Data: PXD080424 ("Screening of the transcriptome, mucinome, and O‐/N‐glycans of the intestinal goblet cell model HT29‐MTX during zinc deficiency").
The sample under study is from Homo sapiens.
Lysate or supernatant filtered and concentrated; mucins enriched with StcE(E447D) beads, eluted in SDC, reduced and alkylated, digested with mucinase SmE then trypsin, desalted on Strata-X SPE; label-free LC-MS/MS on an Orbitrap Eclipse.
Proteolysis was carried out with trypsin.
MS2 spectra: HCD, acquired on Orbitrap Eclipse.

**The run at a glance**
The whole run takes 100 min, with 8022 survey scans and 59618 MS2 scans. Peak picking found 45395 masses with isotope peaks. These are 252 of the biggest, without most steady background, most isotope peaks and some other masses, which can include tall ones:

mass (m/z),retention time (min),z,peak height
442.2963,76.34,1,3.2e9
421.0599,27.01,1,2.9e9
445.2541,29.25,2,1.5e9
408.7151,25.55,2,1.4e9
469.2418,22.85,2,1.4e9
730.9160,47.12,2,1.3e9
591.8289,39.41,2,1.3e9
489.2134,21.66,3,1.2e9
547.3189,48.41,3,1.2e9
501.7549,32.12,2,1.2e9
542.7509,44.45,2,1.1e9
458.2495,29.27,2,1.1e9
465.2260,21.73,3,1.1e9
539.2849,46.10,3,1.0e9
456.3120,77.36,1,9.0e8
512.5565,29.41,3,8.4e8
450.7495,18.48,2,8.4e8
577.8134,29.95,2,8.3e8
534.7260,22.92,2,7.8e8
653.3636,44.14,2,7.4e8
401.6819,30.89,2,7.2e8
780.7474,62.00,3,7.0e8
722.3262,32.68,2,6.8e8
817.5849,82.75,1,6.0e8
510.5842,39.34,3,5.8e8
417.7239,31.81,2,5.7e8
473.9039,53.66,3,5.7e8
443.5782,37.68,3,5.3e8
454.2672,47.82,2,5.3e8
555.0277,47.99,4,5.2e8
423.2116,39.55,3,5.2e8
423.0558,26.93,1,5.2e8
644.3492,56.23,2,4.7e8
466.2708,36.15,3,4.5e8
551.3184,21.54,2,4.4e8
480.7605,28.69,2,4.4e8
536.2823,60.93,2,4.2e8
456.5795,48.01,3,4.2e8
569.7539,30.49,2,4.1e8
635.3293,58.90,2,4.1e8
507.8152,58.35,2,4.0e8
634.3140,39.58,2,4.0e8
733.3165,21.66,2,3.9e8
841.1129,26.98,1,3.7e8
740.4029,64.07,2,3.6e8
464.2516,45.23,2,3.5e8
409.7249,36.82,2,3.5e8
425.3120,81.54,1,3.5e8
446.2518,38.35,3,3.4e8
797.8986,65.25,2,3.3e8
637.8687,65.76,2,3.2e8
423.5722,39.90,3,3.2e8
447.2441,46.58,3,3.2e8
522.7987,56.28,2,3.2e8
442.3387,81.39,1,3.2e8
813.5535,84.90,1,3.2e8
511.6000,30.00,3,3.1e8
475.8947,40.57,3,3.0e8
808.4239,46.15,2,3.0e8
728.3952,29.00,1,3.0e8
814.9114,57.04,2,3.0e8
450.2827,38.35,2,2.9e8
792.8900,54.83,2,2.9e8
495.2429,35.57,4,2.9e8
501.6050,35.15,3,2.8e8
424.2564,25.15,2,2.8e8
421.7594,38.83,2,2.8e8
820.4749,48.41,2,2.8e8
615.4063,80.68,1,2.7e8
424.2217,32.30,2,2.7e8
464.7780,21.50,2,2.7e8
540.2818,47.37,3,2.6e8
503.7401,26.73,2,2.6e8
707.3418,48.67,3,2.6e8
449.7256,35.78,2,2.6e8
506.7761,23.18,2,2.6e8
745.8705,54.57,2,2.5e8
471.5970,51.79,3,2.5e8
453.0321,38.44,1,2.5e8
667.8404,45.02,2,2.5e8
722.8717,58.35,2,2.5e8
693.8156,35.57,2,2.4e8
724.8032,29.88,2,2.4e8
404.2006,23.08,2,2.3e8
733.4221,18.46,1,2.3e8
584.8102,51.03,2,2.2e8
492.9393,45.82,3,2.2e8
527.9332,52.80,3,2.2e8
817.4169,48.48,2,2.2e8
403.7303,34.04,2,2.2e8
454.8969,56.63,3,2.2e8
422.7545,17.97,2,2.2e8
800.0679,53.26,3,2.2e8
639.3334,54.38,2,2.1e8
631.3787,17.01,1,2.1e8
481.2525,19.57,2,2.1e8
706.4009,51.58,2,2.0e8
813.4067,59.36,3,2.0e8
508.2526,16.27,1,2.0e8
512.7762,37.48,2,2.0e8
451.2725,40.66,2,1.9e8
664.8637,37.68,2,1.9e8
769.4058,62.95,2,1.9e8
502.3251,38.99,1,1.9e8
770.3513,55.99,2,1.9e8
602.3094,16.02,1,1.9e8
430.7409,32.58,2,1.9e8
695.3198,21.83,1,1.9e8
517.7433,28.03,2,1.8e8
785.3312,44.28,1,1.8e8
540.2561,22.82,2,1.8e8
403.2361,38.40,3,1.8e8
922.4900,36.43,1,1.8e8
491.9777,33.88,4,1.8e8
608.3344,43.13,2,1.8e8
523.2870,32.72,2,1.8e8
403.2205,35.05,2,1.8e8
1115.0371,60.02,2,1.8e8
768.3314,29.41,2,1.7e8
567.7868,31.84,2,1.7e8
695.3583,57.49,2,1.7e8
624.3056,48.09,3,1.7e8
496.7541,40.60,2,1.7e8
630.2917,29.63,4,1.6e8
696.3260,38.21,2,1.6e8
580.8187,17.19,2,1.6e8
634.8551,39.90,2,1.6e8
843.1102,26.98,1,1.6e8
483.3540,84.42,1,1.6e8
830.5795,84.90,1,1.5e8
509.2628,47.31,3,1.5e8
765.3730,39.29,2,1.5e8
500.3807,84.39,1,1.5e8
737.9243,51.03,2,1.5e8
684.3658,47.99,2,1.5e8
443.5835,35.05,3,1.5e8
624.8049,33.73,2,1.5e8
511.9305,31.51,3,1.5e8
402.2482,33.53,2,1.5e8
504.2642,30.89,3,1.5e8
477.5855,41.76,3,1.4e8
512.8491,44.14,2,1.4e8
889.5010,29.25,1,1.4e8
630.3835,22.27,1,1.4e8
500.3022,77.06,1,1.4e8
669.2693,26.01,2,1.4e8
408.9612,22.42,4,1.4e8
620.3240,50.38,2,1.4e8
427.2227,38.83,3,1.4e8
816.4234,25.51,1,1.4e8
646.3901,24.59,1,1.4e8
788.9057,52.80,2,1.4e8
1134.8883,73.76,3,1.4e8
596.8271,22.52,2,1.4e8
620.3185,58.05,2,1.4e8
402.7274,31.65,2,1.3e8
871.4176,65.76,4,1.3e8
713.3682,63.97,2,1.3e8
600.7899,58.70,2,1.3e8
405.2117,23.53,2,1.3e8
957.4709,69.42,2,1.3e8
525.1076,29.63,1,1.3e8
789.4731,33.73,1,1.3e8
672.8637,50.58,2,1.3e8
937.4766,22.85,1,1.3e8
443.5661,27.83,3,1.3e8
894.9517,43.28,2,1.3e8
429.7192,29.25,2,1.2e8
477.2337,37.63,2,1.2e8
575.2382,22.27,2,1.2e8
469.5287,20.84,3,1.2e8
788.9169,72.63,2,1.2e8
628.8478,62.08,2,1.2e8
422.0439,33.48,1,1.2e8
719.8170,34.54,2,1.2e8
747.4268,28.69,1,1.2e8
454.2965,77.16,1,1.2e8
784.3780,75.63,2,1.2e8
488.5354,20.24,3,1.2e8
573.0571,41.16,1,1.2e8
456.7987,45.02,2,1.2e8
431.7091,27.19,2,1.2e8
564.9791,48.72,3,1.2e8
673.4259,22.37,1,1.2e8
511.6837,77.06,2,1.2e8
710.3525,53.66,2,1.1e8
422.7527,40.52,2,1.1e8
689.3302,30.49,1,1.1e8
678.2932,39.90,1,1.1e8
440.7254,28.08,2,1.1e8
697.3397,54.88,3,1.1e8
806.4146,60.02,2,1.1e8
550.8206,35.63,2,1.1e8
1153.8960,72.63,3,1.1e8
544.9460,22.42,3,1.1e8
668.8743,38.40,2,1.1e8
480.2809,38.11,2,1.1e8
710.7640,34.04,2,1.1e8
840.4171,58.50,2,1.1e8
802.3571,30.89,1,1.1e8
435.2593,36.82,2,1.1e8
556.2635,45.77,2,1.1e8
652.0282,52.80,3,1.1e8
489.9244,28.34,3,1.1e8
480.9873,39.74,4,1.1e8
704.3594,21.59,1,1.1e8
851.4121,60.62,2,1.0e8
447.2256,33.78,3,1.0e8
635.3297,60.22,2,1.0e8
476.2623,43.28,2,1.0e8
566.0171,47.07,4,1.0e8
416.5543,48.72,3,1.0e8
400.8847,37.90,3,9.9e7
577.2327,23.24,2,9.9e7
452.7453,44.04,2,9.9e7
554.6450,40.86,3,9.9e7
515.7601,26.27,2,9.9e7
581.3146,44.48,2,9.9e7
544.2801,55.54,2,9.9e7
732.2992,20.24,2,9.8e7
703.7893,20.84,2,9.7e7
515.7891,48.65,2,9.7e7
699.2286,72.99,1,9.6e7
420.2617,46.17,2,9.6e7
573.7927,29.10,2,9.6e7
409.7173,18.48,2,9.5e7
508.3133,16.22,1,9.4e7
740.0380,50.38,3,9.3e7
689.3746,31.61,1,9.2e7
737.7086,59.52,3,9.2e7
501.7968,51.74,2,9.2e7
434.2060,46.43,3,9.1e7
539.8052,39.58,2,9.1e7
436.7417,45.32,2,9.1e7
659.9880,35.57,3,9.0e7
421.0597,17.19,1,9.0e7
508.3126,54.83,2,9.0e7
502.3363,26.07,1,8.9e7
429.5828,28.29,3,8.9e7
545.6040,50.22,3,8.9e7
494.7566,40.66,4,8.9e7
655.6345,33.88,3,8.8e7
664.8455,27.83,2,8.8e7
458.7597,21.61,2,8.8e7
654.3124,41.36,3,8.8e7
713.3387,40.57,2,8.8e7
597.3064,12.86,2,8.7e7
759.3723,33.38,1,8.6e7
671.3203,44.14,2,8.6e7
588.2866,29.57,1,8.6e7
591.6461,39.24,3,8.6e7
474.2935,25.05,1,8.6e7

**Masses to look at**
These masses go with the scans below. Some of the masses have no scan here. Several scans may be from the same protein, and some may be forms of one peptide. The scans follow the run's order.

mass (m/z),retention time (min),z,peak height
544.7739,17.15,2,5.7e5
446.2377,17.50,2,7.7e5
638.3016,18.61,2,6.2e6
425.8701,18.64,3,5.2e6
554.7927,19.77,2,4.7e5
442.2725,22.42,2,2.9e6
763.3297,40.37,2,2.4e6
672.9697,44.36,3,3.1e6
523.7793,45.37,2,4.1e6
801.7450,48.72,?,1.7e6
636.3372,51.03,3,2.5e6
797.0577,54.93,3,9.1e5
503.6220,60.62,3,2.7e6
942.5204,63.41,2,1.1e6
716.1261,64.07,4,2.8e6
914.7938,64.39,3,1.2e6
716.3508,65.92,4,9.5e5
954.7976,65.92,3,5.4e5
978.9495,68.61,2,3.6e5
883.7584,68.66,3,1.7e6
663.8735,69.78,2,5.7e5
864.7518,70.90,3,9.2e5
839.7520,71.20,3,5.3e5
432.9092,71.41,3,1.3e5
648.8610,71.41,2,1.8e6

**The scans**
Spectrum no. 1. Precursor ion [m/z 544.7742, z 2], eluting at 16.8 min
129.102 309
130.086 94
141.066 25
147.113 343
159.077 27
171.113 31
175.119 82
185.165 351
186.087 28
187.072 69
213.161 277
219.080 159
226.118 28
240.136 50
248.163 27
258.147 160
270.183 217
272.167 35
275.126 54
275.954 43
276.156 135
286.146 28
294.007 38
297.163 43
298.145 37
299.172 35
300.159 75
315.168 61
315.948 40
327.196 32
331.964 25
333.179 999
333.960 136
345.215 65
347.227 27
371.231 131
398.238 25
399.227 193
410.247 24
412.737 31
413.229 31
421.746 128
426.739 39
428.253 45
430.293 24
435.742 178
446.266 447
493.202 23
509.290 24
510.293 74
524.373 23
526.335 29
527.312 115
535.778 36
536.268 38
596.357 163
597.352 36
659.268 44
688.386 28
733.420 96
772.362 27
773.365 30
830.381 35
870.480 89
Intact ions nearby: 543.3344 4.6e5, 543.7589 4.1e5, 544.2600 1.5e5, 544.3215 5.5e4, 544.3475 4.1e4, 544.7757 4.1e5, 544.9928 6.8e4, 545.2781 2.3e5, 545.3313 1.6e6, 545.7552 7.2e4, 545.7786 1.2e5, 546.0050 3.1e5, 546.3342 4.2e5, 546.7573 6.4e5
Interpretation: no reliable match

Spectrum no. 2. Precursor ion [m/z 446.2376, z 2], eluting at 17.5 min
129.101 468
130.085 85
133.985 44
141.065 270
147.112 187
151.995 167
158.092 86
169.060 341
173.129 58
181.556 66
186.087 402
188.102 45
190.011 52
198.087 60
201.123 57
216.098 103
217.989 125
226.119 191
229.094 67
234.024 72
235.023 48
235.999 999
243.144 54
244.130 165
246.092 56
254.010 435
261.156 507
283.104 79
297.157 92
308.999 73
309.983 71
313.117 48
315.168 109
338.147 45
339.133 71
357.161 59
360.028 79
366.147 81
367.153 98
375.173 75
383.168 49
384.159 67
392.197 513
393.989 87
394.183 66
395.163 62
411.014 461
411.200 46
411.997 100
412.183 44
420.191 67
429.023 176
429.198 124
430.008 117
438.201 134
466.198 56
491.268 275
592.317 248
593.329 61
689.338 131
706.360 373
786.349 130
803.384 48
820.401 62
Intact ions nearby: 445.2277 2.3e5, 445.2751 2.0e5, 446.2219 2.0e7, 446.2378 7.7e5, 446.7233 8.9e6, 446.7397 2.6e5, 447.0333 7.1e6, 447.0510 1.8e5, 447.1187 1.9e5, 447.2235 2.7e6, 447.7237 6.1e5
Interpretation: no peptide assigned

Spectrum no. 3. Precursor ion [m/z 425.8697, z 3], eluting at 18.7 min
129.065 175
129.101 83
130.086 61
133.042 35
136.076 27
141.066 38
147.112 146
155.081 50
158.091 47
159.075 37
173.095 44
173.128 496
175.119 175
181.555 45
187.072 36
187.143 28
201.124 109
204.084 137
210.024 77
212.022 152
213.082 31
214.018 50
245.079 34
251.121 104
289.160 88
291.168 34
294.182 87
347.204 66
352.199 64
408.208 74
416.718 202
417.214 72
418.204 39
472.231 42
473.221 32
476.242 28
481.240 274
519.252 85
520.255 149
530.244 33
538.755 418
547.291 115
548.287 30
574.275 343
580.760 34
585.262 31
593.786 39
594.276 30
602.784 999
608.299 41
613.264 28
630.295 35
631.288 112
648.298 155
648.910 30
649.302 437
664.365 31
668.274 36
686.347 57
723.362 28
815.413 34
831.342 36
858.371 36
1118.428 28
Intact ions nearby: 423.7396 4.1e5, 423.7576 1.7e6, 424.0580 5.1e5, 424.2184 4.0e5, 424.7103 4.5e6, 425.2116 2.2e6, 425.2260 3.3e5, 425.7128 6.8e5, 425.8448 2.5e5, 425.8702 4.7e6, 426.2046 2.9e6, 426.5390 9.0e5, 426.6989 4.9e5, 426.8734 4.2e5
Interpretation: AGADEERAETAR
Posterior probability: 0.99
Other contenders: none close
Assigned peaks: y11(2+) = 602.78 | y9(2+) = 538.76 | y10(2+) = 574.28 | y8(2+) = 481.24 | y7(2+) = 416.72 | b2 = 129.07 | y1 = 175.12 | y5 = 547.29 | y7-17(2+) = 408.21 | y3 = 347.20 | y6(2+) = 352.20 | y6-17 = 686.35 | y1-17 = 158.09 | y8-18(2+) = 472.23 | y11-18(2+) = 593.79 | int(AD) = 187.07 | y7-17 = 815.41 | int(DE) = 245.08 | y9-17(2+) = 530.24 | y11-17(2+) = 594.28 | y4 = 476.24

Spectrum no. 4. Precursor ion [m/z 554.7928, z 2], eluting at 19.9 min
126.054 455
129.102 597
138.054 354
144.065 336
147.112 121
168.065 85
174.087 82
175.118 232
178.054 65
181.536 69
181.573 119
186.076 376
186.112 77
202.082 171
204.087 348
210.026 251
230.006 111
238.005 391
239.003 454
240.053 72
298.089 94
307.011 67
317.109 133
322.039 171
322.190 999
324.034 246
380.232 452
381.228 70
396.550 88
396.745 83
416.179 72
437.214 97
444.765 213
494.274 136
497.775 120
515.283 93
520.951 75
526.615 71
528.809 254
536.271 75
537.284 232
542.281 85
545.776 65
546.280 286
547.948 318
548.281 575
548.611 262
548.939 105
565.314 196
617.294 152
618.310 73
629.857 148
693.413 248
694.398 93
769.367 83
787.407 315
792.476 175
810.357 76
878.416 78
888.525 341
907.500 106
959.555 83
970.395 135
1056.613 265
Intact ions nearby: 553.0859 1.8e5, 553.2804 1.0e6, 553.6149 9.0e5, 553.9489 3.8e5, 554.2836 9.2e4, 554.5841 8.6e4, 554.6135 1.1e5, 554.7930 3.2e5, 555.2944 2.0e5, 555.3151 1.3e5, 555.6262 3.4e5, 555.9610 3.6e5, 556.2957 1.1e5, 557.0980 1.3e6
Interpretation: NSDVKKDFR
Posterior probability: 0.99
Other contenders: none close
Assigned peaks: y2 = 322.19 | y4-17 = 548.28 | b7 = 787.41 | precursor-17(2+) = 546.28 | y5 = 693.41 | y1 = 175.12 | y4 = 565.31 | y6 = 792.48 | b2 = 202.08 | b3 = 317.11 | y8(2+) = 497.78 | y7 = 907.50 | y3 = 437.21 | y6(2+) = 396.75 | a2 = 174.09 | b4 = 416.18 | precursor-18(2+) = 545.78

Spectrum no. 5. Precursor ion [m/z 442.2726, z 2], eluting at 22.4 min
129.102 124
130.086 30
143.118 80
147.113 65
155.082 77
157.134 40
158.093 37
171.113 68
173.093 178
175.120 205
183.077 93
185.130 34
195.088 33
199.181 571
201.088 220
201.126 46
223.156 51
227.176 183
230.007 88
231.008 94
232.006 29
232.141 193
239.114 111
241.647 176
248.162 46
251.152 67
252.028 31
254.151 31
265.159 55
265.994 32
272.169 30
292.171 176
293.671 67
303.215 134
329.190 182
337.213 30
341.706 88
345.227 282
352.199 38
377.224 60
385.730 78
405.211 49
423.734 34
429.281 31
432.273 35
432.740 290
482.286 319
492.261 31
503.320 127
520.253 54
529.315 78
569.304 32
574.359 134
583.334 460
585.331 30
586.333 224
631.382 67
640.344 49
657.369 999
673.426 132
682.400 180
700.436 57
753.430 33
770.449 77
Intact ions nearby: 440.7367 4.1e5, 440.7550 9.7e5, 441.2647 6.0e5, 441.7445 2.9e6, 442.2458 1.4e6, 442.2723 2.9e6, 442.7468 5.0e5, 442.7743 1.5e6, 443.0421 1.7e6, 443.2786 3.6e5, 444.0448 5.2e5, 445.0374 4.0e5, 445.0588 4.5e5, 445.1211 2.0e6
Interpretation: LIAGPEKR
Posterior probability: 0.99
Other contenders: none close
Assigned peaks: y6 = 657.37 | a2 = 199.18 | y5 = 586.33 | y1 = 175.12 | b2 = 227.18 | y6(2+) = 329.19 | y2 = 303.22 | y4 = 529.32 | y7(2+) = 385.73 | y7 = 770.45 | y5(2+) = 293.67 | y4(2+) = 265.16 | y6-17 = 640.34 | y1-17 = 158.09 | y7-17 = 753.43 | y5-17 = 569.30
Likely co-fragmented peptide: EAVTHIGR, charge 2, m/z 441.74; its peaks: b2 = 201.09 | y2 = 232.14 | y3 = 345.23 | y4 = 482.29 | y5 = 583.33 | y6 = 682.40

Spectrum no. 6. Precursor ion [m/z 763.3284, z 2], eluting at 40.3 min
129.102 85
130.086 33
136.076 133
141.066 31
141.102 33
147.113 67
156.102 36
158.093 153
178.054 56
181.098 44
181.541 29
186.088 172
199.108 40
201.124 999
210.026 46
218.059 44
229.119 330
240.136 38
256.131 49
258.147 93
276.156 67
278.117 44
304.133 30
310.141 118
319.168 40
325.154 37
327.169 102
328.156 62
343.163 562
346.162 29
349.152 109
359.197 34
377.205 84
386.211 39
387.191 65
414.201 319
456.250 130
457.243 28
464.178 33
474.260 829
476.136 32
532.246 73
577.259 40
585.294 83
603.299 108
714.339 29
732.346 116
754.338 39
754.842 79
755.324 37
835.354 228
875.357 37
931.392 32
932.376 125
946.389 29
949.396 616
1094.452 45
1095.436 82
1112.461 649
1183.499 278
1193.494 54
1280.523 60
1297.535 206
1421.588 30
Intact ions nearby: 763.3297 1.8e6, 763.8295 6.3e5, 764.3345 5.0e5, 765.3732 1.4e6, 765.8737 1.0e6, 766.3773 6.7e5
Interpretation: DINAYNCEEPTEK
Posterior probability: 0.99
Other contenders: none close
Assigned peaks: a2 = 201.12 | y4 = 474.26 | y9 = 1112.46 | y8 = 949.40 | b3 = 343.16 | b2 = 229.12 | b4 = 414.20 | y10 = 1183.50 | y7 = 835.35 | y11 = 1297.54 | int(NA) = 186.09 | int(NA-28) = 158.09 | immonium Y = 136.08 | y4-18 = 456.25 | y8-17 = 932.38 | y6 = 732.35 | int(NAY) = 349.15 | y5 = 603.30 | y2-18 = 258.15 | y1-18 = 129.10 | y3 = 377.21 | y5-18 = 585.29 | y9-17 = 1095.44 | y1 = 147.11 | y2 = 276.16 | y11-17 = 1280.52 | y9-18 = 1094.45 | int(NC) = 218.06 | int(YN) = 278.12 | int(PT-18) = 181.10 | b5 = 577.26 | int(PT) = 199.11 | b3-18 = 325.15 | y3-18 = 359.20 | y1-17 = 130.09 | y8-18 = 931.39 | y6-18 = 714.34

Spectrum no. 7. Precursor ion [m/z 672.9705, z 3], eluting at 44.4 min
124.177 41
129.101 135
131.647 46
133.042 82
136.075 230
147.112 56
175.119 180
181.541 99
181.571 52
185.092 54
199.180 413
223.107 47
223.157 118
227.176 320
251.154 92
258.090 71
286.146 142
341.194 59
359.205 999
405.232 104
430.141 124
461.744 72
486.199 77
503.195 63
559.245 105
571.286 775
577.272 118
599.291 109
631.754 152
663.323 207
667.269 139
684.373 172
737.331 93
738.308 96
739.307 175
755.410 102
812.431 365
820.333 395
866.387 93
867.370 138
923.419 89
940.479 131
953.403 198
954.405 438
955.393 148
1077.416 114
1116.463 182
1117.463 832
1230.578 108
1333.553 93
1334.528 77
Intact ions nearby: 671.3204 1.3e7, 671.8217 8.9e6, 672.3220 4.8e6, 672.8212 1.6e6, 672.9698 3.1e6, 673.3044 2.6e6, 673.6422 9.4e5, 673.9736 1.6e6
Interpretation: KFDGPC(+57.02)DPC(+57.02)QGALPDPSR
Posterior probability: 0.90
Other contenders: none close
Assigned peaks: y3 = 359.21 | y5 = 571.29 | b7 = 820.33 | y8 = 812.43 | y1 = 175.12 | y6 = 684.37 | b11(2+) = 631.75 | y5(2+) = 286.15 | b12(2+) = 667.27 | y9 = 940.48 | int(DGPC(+57.02)) = 430.14 | b9 = 1077.42 | y11(2+) = 599.29 | y7 = 755.41 | b12 = 1333.55 | immonium C(cam) = 133.04 | y9-18(2+) = 461.74 | int(PC(+57.02)) = 258.09 | y3-18 = 341.19 | int(PS) = 185.09

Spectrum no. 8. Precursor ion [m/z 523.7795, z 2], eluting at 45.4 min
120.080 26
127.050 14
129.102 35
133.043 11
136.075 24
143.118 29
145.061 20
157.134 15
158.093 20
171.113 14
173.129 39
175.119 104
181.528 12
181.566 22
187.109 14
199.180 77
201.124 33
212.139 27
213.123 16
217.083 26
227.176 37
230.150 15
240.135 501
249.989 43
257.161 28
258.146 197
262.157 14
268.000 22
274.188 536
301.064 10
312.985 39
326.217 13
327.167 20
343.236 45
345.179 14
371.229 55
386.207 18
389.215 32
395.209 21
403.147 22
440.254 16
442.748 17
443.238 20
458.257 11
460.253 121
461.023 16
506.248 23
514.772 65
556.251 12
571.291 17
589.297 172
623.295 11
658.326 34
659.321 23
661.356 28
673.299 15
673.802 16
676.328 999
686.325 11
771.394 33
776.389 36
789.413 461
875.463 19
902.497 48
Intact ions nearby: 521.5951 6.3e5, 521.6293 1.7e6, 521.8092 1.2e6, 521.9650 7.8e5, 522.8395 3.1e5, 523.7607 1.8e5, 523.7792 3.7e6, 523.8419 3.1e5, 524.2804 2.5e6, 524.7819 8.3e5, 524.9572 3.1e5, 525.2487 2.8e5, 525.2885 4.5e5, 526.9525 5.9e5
Interpretation: GSLLSEADVR
Posterior probability: 0.99
Other contenders: none close
Assigned peaks: y6 = 676.33 | y2 = 274.19 | b3-18 = 240.14 | y7 = 789.41 | b3 = 258.15 | y5 = 589.30 | y4 = 460.25 | y1 = 175.12 | int(LL-28) = 199.18 | precursor-18(2+) = 514.77 | b4 = 371.23 | y8 = 902.50 | a4 = 343.24 | int(SL-28) = 173.13 | int(LL) = 227.18 | int(SL) = 201.12 | y3 = 389.22 | y2-17 = 257.16 | int(SE) = 217.08 | int(SEAD) = 403.15 | y7(2+) = 395.21 | y8-17(2+) = 443.24 | b2 = 145.06 | y1-17 = 158.09 | y7-18(2+) = 386.21 | y8-18(2+) = 442.75 | y5-18 = 571.29 | b5-18 = 440.25 | a3 = 230.15 | b2-18 = 127.05

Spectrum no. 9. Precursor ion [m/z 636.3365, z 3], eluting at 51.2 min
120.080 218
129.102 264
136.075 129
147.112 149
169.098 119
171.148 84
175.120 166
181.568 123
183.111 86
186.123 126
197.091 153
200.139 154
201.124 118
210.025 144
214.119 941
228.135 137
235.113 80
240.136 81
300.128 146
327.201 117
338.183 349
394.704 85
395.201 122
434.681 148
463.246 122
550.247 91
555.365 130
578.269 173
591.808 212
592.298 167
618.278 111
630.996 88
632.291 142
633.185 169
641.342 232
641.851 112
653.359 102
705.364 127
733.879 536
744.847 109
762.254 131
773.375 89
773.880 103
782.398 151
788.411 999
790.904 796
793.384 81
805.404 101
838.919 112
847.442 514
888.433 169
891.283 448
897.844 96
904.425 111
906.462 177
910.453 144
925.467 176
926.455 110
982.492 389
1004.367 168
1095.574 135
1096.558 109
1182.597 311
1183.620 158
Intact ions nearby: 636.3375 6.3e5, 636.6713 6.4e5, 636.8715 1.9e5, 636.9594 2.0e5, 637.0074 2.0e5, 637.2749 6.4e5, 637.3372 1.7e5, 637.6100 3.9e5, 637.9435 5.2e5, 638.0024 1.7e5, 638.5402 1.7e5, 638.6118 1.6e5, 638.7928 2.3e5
Interpretation: VNINGGAVSLGHPIGMSGAR
Posterior probability: 0.99
Other contenders: none close
Assigned peaks: y8 = 788.41 | b2 = 214.12 | y17(2+) = 790.90 | y16(2+) = 733.88 | y18(2+) = 847.44 | y10 = 982.49 | y12 = 1182.60 | y13(2+) = 641.34 | y12(2+) = 591.81 | y9 = 925.47 | y6 = 578.27 | y1 = 175.12 | int(NI-28) = 200.14 | b2-17 = 197.09 | y17-17(2+) = 782.40 | int(NGGA) = 300.13 | int(NI) = 228.14 | y11 = 1095.57 | y15(2+) = 705.36 | a2 = 186.12 | y9(2+) = 463.25 | int(SLGH) = 395.20 | int(SL) = 201.12 | b3 = 327.20 | y18-17(2+) = 838.92 | int(SL-18) = 183.11 | y8(2+) = 394.70

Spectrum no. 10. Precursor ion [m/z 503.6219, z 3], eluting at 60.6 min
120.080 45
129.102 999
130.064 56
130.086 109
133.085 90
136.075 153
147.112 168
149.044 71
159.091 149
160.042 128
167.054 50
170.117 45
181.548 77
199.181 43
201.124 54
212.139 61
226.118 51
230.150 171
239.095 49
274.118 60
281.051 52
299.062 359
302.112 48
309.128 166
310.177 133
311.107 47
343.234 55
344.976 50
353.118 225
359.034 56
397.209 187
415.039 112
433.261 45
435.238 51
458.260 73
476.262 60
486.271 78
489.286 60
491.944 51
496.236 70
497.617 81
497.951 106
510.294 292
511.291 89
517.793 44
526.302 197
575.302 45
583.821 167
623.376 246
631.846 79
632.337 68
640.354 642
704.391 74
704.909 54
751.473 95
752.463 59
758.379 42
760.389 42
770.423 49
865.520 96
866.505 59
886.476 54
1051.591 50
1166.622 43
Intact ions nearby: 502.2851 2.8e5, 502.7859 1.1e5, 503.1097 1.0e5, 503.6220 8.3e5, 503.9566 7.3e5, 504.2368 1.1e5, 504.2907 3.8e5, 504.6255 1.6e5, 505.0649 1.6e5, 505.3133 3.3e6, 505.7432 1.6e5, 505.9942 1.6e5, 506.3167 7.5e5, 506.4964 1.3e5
Interpretation: TKIDWNKILSYK
Posterior probability: 0.99
Other contenders: none close
Assigned peaks: y1-18 = 129.10 | y10(2+) = 640.35 | y4 = 510.29 | y5 = 623.38 | y8(2+) = 526.30 | y3 = 397.21 | b2 = 230.15 | y1 = 147.11 | y9(2+) = 583.82 | immonium Y = 136.08 | immonium W = 159.09 | y2 = 310.18 | y1-17 = 130.09 | precursor-17(3+) = 497.95 | y7 = 865.52 | y6 = 751.47 | precursor-18(3+) = 497.62 | y10-17(2+) = 631.85 | b4 = 458.26 | b2-18 = 212.14 | int(DW-28) = 274.12 | b3 = 343.23 | b7 = 886.48 | int(LS) = 201.12 | y8 = 1051.59 | int(DW) = 302.11 | y9-17(2+) = 575.30 | y7(2+) = 433.26 | y8-17(2+) = 517.79 | y9 = 1166.62 | b6 = 758.38

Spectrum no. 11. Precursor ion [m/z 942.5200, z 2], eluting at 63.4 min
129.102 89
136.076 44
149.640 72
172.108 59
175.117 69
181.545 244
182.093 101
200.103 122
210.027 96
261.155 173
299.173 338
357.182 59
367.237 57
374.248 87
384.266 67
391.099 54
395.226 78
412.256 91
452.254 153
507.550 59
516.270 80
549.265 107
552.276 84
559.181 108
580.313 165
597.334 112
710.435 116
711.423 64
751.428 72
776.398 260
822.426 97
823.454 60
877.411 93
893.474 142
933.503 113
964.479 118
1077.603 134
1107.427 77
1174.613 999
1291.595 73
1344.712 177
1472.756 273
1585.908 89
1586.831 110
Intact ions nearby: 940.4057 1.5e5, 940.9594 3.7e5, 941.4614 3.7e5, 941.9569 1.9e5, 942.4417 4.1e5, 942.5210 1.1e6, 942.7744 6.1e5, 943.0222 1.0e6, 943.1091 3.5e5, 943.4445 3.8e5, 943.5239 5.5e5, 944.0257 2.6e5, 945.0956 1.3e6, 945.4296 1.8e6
Interpretation: QAVLGAGLPISTPCTTINK
Posterior probability: 0.99
Other contenders: none close
Assigned peaks: y11 = 1174.61 | b3 = 299.17 | y15 = 1472.76 | y7 = 776.40 | y13 = 1344.71 | y2 = 261.16 | b7-17 = 580.31 | b5-17 = 452.25 | b2 = 200.10 | y9 = 964.48 | precursor-18(2+) = 933.50 | b7 = 597.33 | b2-18 = 182.09 | b4 = 412.26 | y1-18 = 129.10 | b4-17 = 395.23 | a2 = 172.11

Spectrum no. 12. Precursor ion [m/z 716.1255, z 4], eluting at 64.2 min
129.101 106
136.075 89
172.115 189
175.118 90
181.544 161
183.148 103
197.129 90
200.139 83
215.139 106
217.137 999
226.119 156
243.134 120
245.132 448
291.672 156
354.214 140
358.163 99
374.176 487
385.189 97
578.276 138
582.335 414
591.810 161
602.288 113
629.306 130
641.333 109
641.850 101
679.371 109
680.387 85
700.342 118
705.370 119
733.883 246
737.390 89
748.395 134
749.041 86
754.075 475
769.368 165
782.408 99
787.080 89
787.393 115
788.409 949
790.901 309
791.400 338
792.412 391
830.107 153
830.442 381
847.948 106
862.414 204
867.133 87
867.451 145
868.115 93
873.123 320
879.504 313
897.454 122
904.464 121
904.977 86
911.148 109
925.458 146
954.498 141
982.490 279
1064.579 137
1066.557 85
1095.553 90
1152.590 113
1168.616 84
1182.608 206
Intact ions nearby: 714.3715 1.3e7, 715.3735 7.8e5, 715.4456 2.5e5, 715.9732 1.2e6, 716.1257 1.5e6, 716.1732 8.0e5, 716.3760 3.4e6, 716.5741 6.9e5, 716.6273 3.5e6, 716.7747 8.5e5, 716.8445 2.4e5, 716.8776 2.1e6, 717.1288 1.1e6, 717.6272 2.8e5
Compared with scan 9, the neutral mass is about 954.49 Da heavier. Shared peaks include scan 9's y8, y9, y10, y12, y12(2+), y13(2+), y15(2+) and y16(2+). Moved by the same mass: that scan's b2 to 1168.62 (b10 here).
Interpretation: MLEIDPQKVNINGGAVSLGHPIGMSGAR
Posterior probability: 0.99
Other contenders: none close
Assigned peaks: a2 = 217.14 | y8 = 788.41 | b3 = 374.18 | y23(3+) = 754.08 | b2 = 245.13 | y24(3+) = 792.41 | y25(3+) M+1 = 830.44 | b15(2+) M+1 = 791.40 | y26(3+) = 873.12 | b15(2+) = 790.90 | y10 = 982.49 | y16(2+) = 733.88 | y12 = 1182.61 | y12(2+) = 591.81 | int(PQ) = 226.12 | y25(3+) = 830.11 | y9 = 925.46 | precursor(3+) = 954.50 | int(PQK) = 354.21 | y6 = 578.28 | y19(2+) = 904.46 | int(LE) = 243.13 | y15(2+) = 705.37 | b5 = 602.29 | y13(2+) = 641.33 | int(LE-28) = 215.14 | int(EID) = 358.16 | b15-17(2+) = 782.41 | y1 = 175.12 | b10 = 1168.62
Likely co-fragmented peptide: HTFSGVASVESSSGEAFHVGKTPIVGQPSIPGGPVR, charge 5, m/z 715.97; its peaks: y6 = 582.34 | b6 = 629.31 | b7 = 700.34 | y9 = 879.50 | y11 = 1064.58

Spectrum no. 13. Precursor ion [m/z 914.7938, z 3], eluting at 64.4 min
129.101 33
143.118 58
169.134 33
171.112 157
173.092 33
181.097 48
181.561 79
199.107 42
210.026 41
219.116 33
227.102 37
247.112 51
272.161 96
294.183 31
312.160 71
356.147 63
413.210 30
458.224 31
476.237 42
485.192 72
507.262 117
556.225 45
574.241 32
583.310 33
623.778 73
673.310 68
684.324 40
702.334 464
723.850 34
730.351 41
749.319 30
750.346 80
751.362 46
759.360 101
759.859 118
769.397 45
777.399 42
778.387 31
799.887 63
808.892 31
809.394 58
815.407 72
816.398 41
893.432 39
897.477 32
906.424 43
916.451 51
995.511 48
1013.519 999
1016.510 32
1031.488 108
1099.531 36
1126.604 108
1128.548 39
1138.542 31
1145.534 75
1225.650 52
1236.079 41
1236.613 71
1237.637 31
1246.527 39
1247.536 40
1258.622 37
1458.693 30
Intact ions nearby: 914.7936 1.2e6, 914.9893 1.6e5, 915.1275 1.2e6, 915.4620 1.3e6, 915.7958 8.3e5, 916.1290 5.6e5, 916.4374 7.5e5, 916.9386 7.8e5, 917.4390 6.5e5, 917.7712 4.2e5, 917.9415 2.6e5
Interpretation: VATPVDWKDGDSVM(+15.99)VLPTIPEEEAK
Posterior probability: 0.99
Other contenders: none close
Assigned peaks: y9 = 1013.52 | y6 = 702.33 | b2 = 171.11 | b14(2+) M+1 = 759.86 | y9(2+) = 507.26 | y10 = 1126.60 | b14(2+) = 759.36 | b3 = 272.16 | b14-18(2+) = 750.35 | int(PEEE) = 485.19 | y7 = 815.41 | int(PEE) = 356.15 | b15-18(2+) = 799.89 | b15(2+) M+1 = 809.39 | a2 = 143.12 | y11 = 1225.65 | int(VM(+15.99)) = 247.11 | y8 = 916.45 | int(TP-18) = 181.10 | y9-18 = 995.51 | b7 = 769.40 | int(PEEEA) = 556.23 | y4 = 476.24 | int(TP) = 199.11 | y6-18 = 684.32 | int(PE) = 227.10 | b6 = 583.31 | int(AT) = 173.09 | int(VM(+15.99)-28) = 219.12 | y1-18 = 129.10 | b8 = 897.48 | b15(2+) = 808.89 | y4-18 = 458.22

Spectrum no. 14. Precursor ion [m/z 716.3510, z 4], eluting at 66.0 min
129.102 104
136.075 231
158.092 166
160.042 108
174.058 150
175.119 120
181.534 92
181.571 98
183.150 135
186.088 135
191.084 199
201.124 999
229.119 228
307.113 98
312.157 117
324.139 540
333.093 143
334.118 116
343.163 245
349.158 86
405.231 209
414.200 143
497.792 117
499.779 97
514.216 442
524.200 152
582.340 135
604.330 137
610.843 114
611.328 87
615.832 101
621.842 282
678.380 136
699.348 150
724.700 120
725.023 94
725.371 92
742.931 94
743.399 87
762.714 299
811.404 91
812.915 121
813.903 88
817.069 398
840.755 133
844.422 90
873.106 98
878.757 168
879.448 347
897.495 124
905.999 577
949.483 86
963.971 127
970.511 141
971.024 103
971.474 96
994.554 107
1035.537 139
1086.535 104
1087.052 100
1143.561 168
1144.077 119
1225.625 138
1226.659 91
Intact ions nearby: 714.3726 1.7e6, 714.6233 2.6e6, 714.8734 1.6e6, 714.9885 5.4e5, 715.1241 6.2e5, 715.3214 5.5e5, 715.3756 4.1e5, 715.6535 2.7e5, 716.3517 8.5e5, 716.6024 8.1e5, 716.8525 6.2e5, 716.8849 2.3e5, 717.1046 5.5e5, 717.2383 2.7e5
Relative to scan 6, the neutral mass is about 1336.73 Da heavier. Recurring here: scan 6's b2, b3 and b4.
Interpretation: DINAYNCEEPTEKLPFPIIDDRNR
Posterior probability: 0.90
Other contenders: none close
Assigned peaks: a2 = 201.12 | y15(2+) = 906.00 | y20(3+) = 817.07 | y19(3+) = 762.71 | y10(2+) = 621.84 | b3 = 343.16 | immonium Y = 136.08 | b2 = 229.12 | y19(2+) = 1143.56 | y22(3+) = 878.76 | y1-17 = 158.09 | b4 = 414.20 | y16(2+) = 970.51 | y10-17 = 1225.63 | y15(3+) = 604.33 | y11(2+) = 678.38 | int(NA) = 186.09 | y21(3+) = 840.76 | y15-17(2+) = 897.50 | y1 = 175.12 | y18(3+) = 724.70 | y18(2+) = 1086.54 | y8(2+) = 499.78

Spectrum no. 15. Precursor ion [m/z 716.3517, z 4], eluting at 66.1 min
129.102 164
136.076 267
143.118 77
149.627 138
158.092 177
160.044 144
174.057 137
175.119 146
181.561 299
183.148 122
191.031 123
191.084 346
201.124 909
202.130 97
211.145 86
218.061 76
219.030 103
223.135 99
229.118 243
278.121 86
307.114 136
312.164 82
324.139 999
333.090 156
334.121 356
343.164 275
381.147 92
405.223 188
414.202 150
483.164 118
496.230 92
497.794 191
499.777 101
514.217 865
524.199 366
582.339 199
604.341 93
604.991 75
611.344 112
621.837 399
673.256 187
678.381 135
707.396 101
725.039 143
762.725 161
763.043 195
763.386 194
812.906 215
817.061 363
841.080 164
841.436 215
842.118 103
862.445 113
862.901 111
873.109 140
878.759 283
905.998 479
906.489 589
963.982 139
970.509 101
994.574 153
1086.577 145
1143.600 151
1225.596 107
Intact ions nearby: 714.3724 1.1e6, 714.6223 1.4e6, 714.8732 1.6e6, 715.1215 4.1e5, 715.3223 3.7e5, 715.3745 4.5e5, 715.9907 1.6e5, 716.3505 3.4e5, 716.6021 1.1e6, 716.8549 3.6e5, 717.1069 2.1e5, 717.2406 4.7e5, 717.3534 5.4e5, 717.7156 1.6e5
Same precursor as scan 14 and at about the same time. Recurring here: scan 14's y10(2+), y11(2+), y15(2+), y15(3+), y16(2+), y19(3+), y20(3+) and y22(3+).
Interpretation: DINAYNCEEPTEKLPFPIIDDRNR
Posterior probability: 0.90
Other contenders: none close
Assigned peaks: a2 = 201.12 | y15(2+) = 906.00 | y10(2+) = 621.84 | y20(3+) = 817.06 | y22(3+) = 878.76 | b3 = 343.16 | immonium Y = 136.08 | b2 = 229.12 | y1-17 = 158.09 | y19(3+) = 762.73 | b4 = 414.20 | y1 = 175.12 | y11(2+) = 678.38 | y8(2+) = 499.78 | y16(2+) = 970.51 | y3(2+) = 223.14 | y15(3+) = 604.34

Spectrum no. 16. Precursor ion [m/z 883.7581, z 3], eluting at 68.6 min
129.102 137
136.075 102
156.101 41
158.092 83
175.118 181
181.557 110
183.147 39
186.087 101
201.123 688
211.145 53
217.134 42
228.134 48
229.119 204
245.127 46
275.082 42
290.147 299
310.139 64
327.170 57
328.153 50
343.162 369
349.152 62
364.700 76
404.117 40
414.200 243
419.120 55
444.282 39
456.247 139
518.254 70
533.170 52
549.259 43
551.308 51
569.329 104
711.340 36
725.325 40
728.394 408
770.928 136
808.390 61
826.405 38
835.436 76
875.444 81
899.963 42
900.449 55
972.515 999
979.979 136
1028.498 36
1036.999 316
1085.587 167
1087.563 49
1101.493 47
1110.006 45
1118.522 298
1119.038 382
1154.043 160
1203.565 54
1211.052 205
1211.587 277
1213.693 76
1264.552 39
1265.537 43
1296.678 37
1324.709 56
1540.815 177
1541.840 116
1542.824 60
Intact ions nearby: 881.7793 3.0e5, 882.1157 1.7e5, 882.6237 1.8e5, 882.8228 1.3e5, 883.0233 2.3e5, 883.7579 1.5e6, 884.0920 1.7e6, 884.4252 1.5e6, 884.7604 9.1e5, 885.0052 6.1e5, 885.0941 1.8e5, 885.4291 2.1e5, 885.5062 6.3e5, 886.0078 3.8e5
Compared with scan 14, the neutral mass is about 213.12 Da lighter. Recurring here: scan 14's b2, b3, b4 and y1. Moved by the same mass, divided by the ion's charge: that scan's y18(2+) to 979.98 (y16(2+) here), y19(2+) to 1037.00 (y17(2+) here).
Interpretation: DINAYNC(+57.02)EEPTEKLPFPIIDDR
Posterior probability: 0.99
Other contenders: none close
Assigned peaks: y8 = 972.52 | a2 = 201.12 | y6 = 728.39 | b3 = 343.16 | y17(2+) = 1037.00 | y2 = 290.15 | y18(2+) = 1118.52 | b4 = 414.20 | y20(2+) = 1211.05 | b2 = 229.12 | y1 = 175.12 | y13 = 1540.82 | y9 = 1085.59 | y19(2+) = 1154.04 | int(PTEK) = 456.25 | y16(2+) = 979.98 | y13(2+) = 770.93 | int(PTEKL) = 569.33 | immonium Y = 136.08 | int(NA) = 186.09 | y1-17 = 158.09 | y10 = 1213.69 | y14(2+) = 835.44 | y6(2+) = 364.70 | y4 = 518.25 | int(NAY) = 349.15 | y11-18 = 1324.71 | int(C(+57.02)EE) = 419.12 | int(LP) = 211.15 | int(IN) = 228.13 | int(PF) = 245.13 | y18-17(2+) = 1110.01 | int(PF-28) = 217.13 | y15(2+) = 899.96 | int(NC(+57.02)) = 275.08 | int(LP-28) = 183.15 | y17-17(2+) = 1028.50

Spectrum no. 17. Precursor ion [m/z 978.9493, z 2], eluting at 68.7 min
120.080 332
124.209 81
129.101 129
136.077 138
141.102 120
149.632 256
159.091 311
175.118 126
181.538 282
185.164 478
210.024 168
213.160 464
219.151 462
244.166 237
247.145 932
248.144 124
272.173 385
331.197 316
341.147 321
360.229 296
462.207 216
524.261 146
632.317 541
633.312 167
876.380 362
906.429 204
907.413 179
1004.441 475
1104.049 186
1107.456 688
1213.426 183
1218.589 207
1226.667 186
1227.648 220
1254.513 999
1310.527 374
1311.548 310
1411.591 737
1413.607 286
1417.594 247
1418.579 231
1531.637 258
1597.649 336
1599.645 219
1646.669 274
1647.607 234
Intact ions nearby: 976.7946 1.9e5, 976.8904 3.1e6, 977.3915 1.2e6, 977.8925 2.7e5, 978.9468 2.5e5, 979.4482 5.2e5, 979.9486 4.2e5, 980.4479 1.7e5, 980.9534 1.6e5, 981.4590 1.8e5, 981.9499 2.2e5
Interpretation: VFIWTCDDASSNTWSPK
Posterior probability: 0.90
Other contenders: none close
Assigned peaks: b2 = 247.15 | y13 = 1411.59 | a2 = 219.15 | y12 = 1310.53 | y14 = 1597.65 | immonium F = 120.08 | y3 = 331.20 | immonium W = 159.09 | b3 = 360.23 | y2 = 244.17 | y8 = 906.43 | y1-18 = 129.10

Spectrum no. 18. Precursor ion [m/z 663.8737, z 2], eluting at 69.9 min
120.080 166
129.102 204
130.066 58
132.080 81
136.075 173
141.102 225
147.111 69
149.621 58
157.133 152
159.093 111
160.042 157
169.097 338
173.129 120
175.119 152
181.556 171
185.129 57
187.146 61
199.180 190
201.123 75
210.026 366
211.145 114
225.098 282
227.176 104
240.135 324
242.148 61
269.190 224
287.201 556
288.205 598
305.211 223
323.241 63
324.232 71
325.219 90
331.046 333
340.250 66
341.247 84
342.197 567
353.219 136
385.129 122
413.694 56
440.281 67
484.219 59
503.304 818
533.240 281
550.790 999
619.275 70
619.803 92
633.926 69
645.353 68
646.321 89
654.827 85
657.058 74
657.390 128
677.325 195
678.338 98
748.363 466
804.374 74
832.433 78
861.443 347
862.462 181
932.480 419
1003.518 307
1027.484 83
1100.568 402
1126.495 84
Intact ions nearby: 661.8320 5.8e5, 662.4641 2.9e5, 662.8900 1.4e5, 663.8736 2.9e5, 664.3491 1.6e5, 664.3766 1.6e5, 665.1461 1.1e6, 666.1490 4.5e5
Interpretation: LLPAALAC(+57.02)WGVR
Posterior probability: 0.99
Other contenders: none close
Assigned peaks: y10(2+) = 550.79 | y6 = 748.36 | y8 = 932.48 | y10 = 1100.57 | y7 = 861.44 | int(PAA) = 240.14 | y9 = 1003.52 | y5 = 677.33 | a2 = 199.18 | y1 = 175.12 | int(LPAA) = 353.22 | immonium W = 159.09 | b2 = 227.18 | b3 = 324.23

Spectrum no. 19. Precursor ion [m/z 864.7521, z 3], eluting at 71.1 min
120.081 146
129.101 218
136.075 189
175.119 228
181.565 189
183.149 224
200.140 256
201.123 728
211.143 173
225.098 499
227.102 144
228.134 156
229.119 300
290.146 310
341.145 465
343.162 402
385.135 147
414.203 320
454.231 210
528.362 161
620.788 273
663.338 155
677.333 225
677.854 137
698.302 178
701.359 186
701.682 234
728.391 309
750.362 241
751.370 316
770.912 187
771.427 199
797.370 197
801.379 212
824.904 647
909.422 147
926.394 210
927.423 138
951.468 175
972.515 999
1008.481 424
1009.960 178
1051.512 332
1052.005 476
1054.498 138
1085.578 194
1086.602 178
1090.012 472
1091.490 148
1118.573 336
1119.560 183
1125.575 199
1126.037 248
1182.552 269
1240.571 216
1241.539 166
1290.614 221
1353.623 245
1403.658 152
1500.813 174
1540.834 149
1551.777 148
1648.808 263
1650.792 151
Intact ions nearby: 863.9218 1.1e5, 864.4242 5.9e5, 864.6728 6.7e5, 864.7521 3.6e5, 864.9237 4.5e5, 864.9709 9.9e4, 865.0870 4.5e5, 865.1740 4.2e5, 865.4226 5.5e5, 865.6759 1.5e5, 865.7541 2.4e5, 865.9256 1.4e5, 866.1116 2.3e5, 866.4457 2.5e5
Compared with scan 16, the neutral mass is about 57.02 Da lighter. The peaks in common include scan 16's b4, y1, y2, y6, y8, y9, y13 and y13(2+). Shifted by that mass, divided by the ion's charge: that scan's y16(2+) to 951.47, y17(2+) to 1008.48, y18(2+) to 1090.01, y20(2+) to 1182.55.
Interpretation: DINAYNCEEPTEKLPFPIIDDR
Posterior probability: 0.99
Other contenders: none close
Assigned peaks: y8 = 972.52 | a2 = 201.12 | y18(2+) = 1090.01 | y17(2+) = 1008.48 | b3 = 343.16 | b4 = 414.20 | y2 = 290.15 | y6 = 728.39 | b2 = 229.12 | y20(2+) = 1182.55 | y1 = 175.12 | y9 = 1085.58 | immonium Y = 136.08 | y13(2+) = 770.91 | y16(2+) = 951.47 | y13 = 1540.83 | immonium F = 120.08

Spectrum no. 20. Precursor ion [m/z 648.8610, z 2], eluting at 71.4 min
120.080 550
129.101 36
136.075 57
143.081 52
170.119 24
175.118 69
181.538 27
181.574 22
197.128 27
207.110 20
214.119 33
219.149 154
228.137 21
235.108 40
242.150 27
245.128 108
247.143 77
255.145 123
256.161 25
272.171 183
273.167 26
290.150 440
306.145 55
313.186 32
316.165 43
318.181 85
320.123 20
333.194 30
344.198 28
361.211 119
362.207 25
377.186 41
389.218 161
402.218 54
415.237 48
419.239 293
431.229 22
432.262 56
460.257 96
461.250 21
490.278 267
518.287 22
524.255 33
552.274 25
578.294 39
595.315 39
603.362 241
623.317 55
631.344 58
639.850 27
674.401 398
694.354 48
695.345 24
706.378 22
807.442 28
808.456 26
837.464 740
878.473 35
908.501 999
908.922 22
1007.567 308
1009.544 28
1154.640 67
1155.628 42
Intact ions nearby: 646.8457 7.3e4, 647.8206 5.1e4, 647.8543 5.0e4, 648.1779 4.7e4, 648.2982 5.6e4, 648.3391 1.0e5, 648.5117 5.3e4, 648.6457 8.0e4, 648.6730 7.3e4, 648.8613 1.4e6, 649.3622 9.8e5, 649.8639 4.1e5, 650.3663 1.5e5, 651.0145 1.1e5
Interpretation: AAFVAYALAFPR
Posterior probability: 0.99
Other contenders: none close
Assigned peaks: y8 = 908.50 | y7 = 837.46 | immonium F = 120.08 | b3 = 290.15 | y6 = 674.40 | y9 = 1007.57 | y3 = 419.24 | y4 = 490.28 | y5 = 603.36 | y2 = 272.17 | b4 = 389.22 | int(FV-28) = 219.15 | y2-17 = 255.15 | int(FP) = 245.13 | b5 = 460.26 | int(AFV) = 318.18 | int(FV) = 247.14 | y1 = 175.12 | y10 = 1154.64 | immonium Y = 136.08 | a5 = 432.26 | int(AYA) = 306.15 | b6 = 623.32 | y3-17 = 402.22 | b2 = 143.08 | b7 = 694.35 | int(AFP) = 316.17 | int(AY) = 235.11 | b9 = 878.47 | b8 = 807.44 | precursor-18(2+) = 639.85

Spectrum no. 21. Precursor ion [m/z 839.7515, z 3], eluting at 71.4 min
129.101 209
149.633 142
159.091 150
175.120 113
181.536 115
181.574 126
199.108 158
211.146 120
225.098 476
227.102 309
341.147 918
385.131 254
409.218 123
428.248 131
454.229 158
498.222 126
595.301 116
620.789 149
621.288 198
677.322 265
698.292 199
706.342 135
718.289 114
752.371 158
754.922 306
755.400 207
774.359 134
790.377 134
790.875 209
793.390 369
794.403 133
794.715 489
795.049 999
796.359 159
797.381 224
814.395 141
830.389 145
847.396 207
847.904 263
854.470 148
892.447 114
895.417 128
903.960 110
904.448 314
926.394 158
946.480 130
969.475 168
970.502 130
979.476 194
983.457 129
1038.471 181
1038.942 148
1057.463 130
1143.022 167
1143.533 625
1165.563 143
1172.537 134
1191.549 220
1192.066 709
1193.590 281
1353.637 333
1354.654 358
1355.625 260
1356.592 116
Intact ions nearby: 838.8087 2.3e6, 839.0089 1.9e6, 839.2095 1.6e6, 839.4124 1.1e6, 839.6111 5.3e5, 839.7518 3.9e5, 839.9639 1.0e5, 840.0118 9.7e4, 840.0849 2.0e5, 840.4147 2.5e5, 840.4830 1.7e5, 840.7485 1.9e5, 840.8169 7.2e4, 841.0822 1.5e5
Interpretation: AALQGGGPPYGPPSTWSVSTMDALR picked at isotope +1
Posterior probability: 0.90
Other contenders: none close
Assigned peaks: y7 = 793.39 | y12 = 1353.64 | y12(2+) = 677.32 | y9 = 979.48 | y20(2+) = 1038.47 | b11 = 969.48 | immonium W = 159.09 | y10 = 1165.56 | y6 = 706.34 | y14(2+) = 774.36 | b10-17 = 895.42 | y8 = 892.45 | y1 = 175.12

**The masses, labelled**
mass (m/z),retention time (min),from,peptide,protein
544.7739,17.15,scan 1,unknown,-
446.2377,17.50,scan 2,unknown,-
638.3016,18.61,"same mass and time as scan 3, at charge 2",AGADEERAETAR,CCT2
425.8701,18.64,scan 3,AGADEERAETAR,CCT2
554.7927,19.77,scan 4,NSDVKKDFR,AGRN
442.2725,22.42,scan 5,LIAGPEKR,NAPRT
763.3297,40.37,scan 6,DINAYNCEEPTEK,PRDX6
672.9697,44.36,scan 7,KFDGPC(+57.02)DPC(+57.02)QGALPDPSR,AGRN
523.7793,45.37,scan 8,GSLLSEADVR,MSLN
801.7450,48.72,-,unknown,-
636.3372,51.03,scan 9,VNINGGAVSLGHPIGMSGAR,ACAT1
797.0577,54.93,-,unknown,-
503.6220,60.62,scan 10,TKIDWNKILSYK,CAPZA1 (or a close relative)
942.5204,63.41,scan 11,QAVLGAGLPISTPCTTINK,ACAT1
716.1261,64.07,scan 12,MLEIDPQKVNINGGAVSLGHPIGMSGAR,ACAT1
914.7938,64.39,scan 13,VATPVDWKDGDSVM(+15.99)VLPTIPEEEAK,PRDX6
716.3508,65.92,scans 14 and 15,DINAYNCEEPTEKLPFPIIDDRNR,PRDX6
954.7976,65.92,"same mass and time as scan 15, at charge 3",DINAYNCEEPTEKLPFPIIDDRNR,PRDX6
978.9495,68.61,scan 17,VFIWTCDDASSNTWSPK,SEC13
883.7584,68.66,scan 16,DINAYNC(+57.02)EEPTEKLPFPIIDDR,PRDX6
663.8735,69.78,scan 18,LLPAALAC(+57.02)WGVR,MSLN
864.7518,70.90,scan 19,DINAYNCEEPTEKLPFPIIDDR,PRDX6
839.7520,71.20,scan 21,AALQGGGPPYGPPSTWSVSTMDALR picked at isotope +1,MSLN
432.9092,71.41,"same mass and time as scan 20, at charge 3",AAFVAYALAFPR,NAPRT
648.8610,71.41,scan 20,AAFVAYALAFPR,NAPRT

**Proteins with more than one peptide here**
- Scans 4 and 7: 2 peptides of Agrin (AGRN, O00468). These scans cover residues 312-329 and 1179-1187 of its 2068 residues.
- Scans 5 and 20: 2 peptides of Nicotinate phosphoribosyltransferase (NAPRT, Q6XQN6). These scans cover residues 157-164 and 270-281 of its 538 residues.
- Scans 6, 13, 14, 15, 16 and 19: 4 peptides of Peroxiredoxin-6 (PRDX6, P30041). These scans cover residues 85-108 and 175-199 of its 224 residues.
- Scans 8, 18 and 21: 3 peptides of Mesothelin (MSLN, Q13421). These scans cover residues 162-183 and 225-249 of its 630 residues.
- Scans 9, 11 and 12: 3 peptides of Acetyl-CoA acetyltransferase, mitochondrial (ACAT1, P24752). These scans cover residues 106-124 and 366-393 of its 427 residues.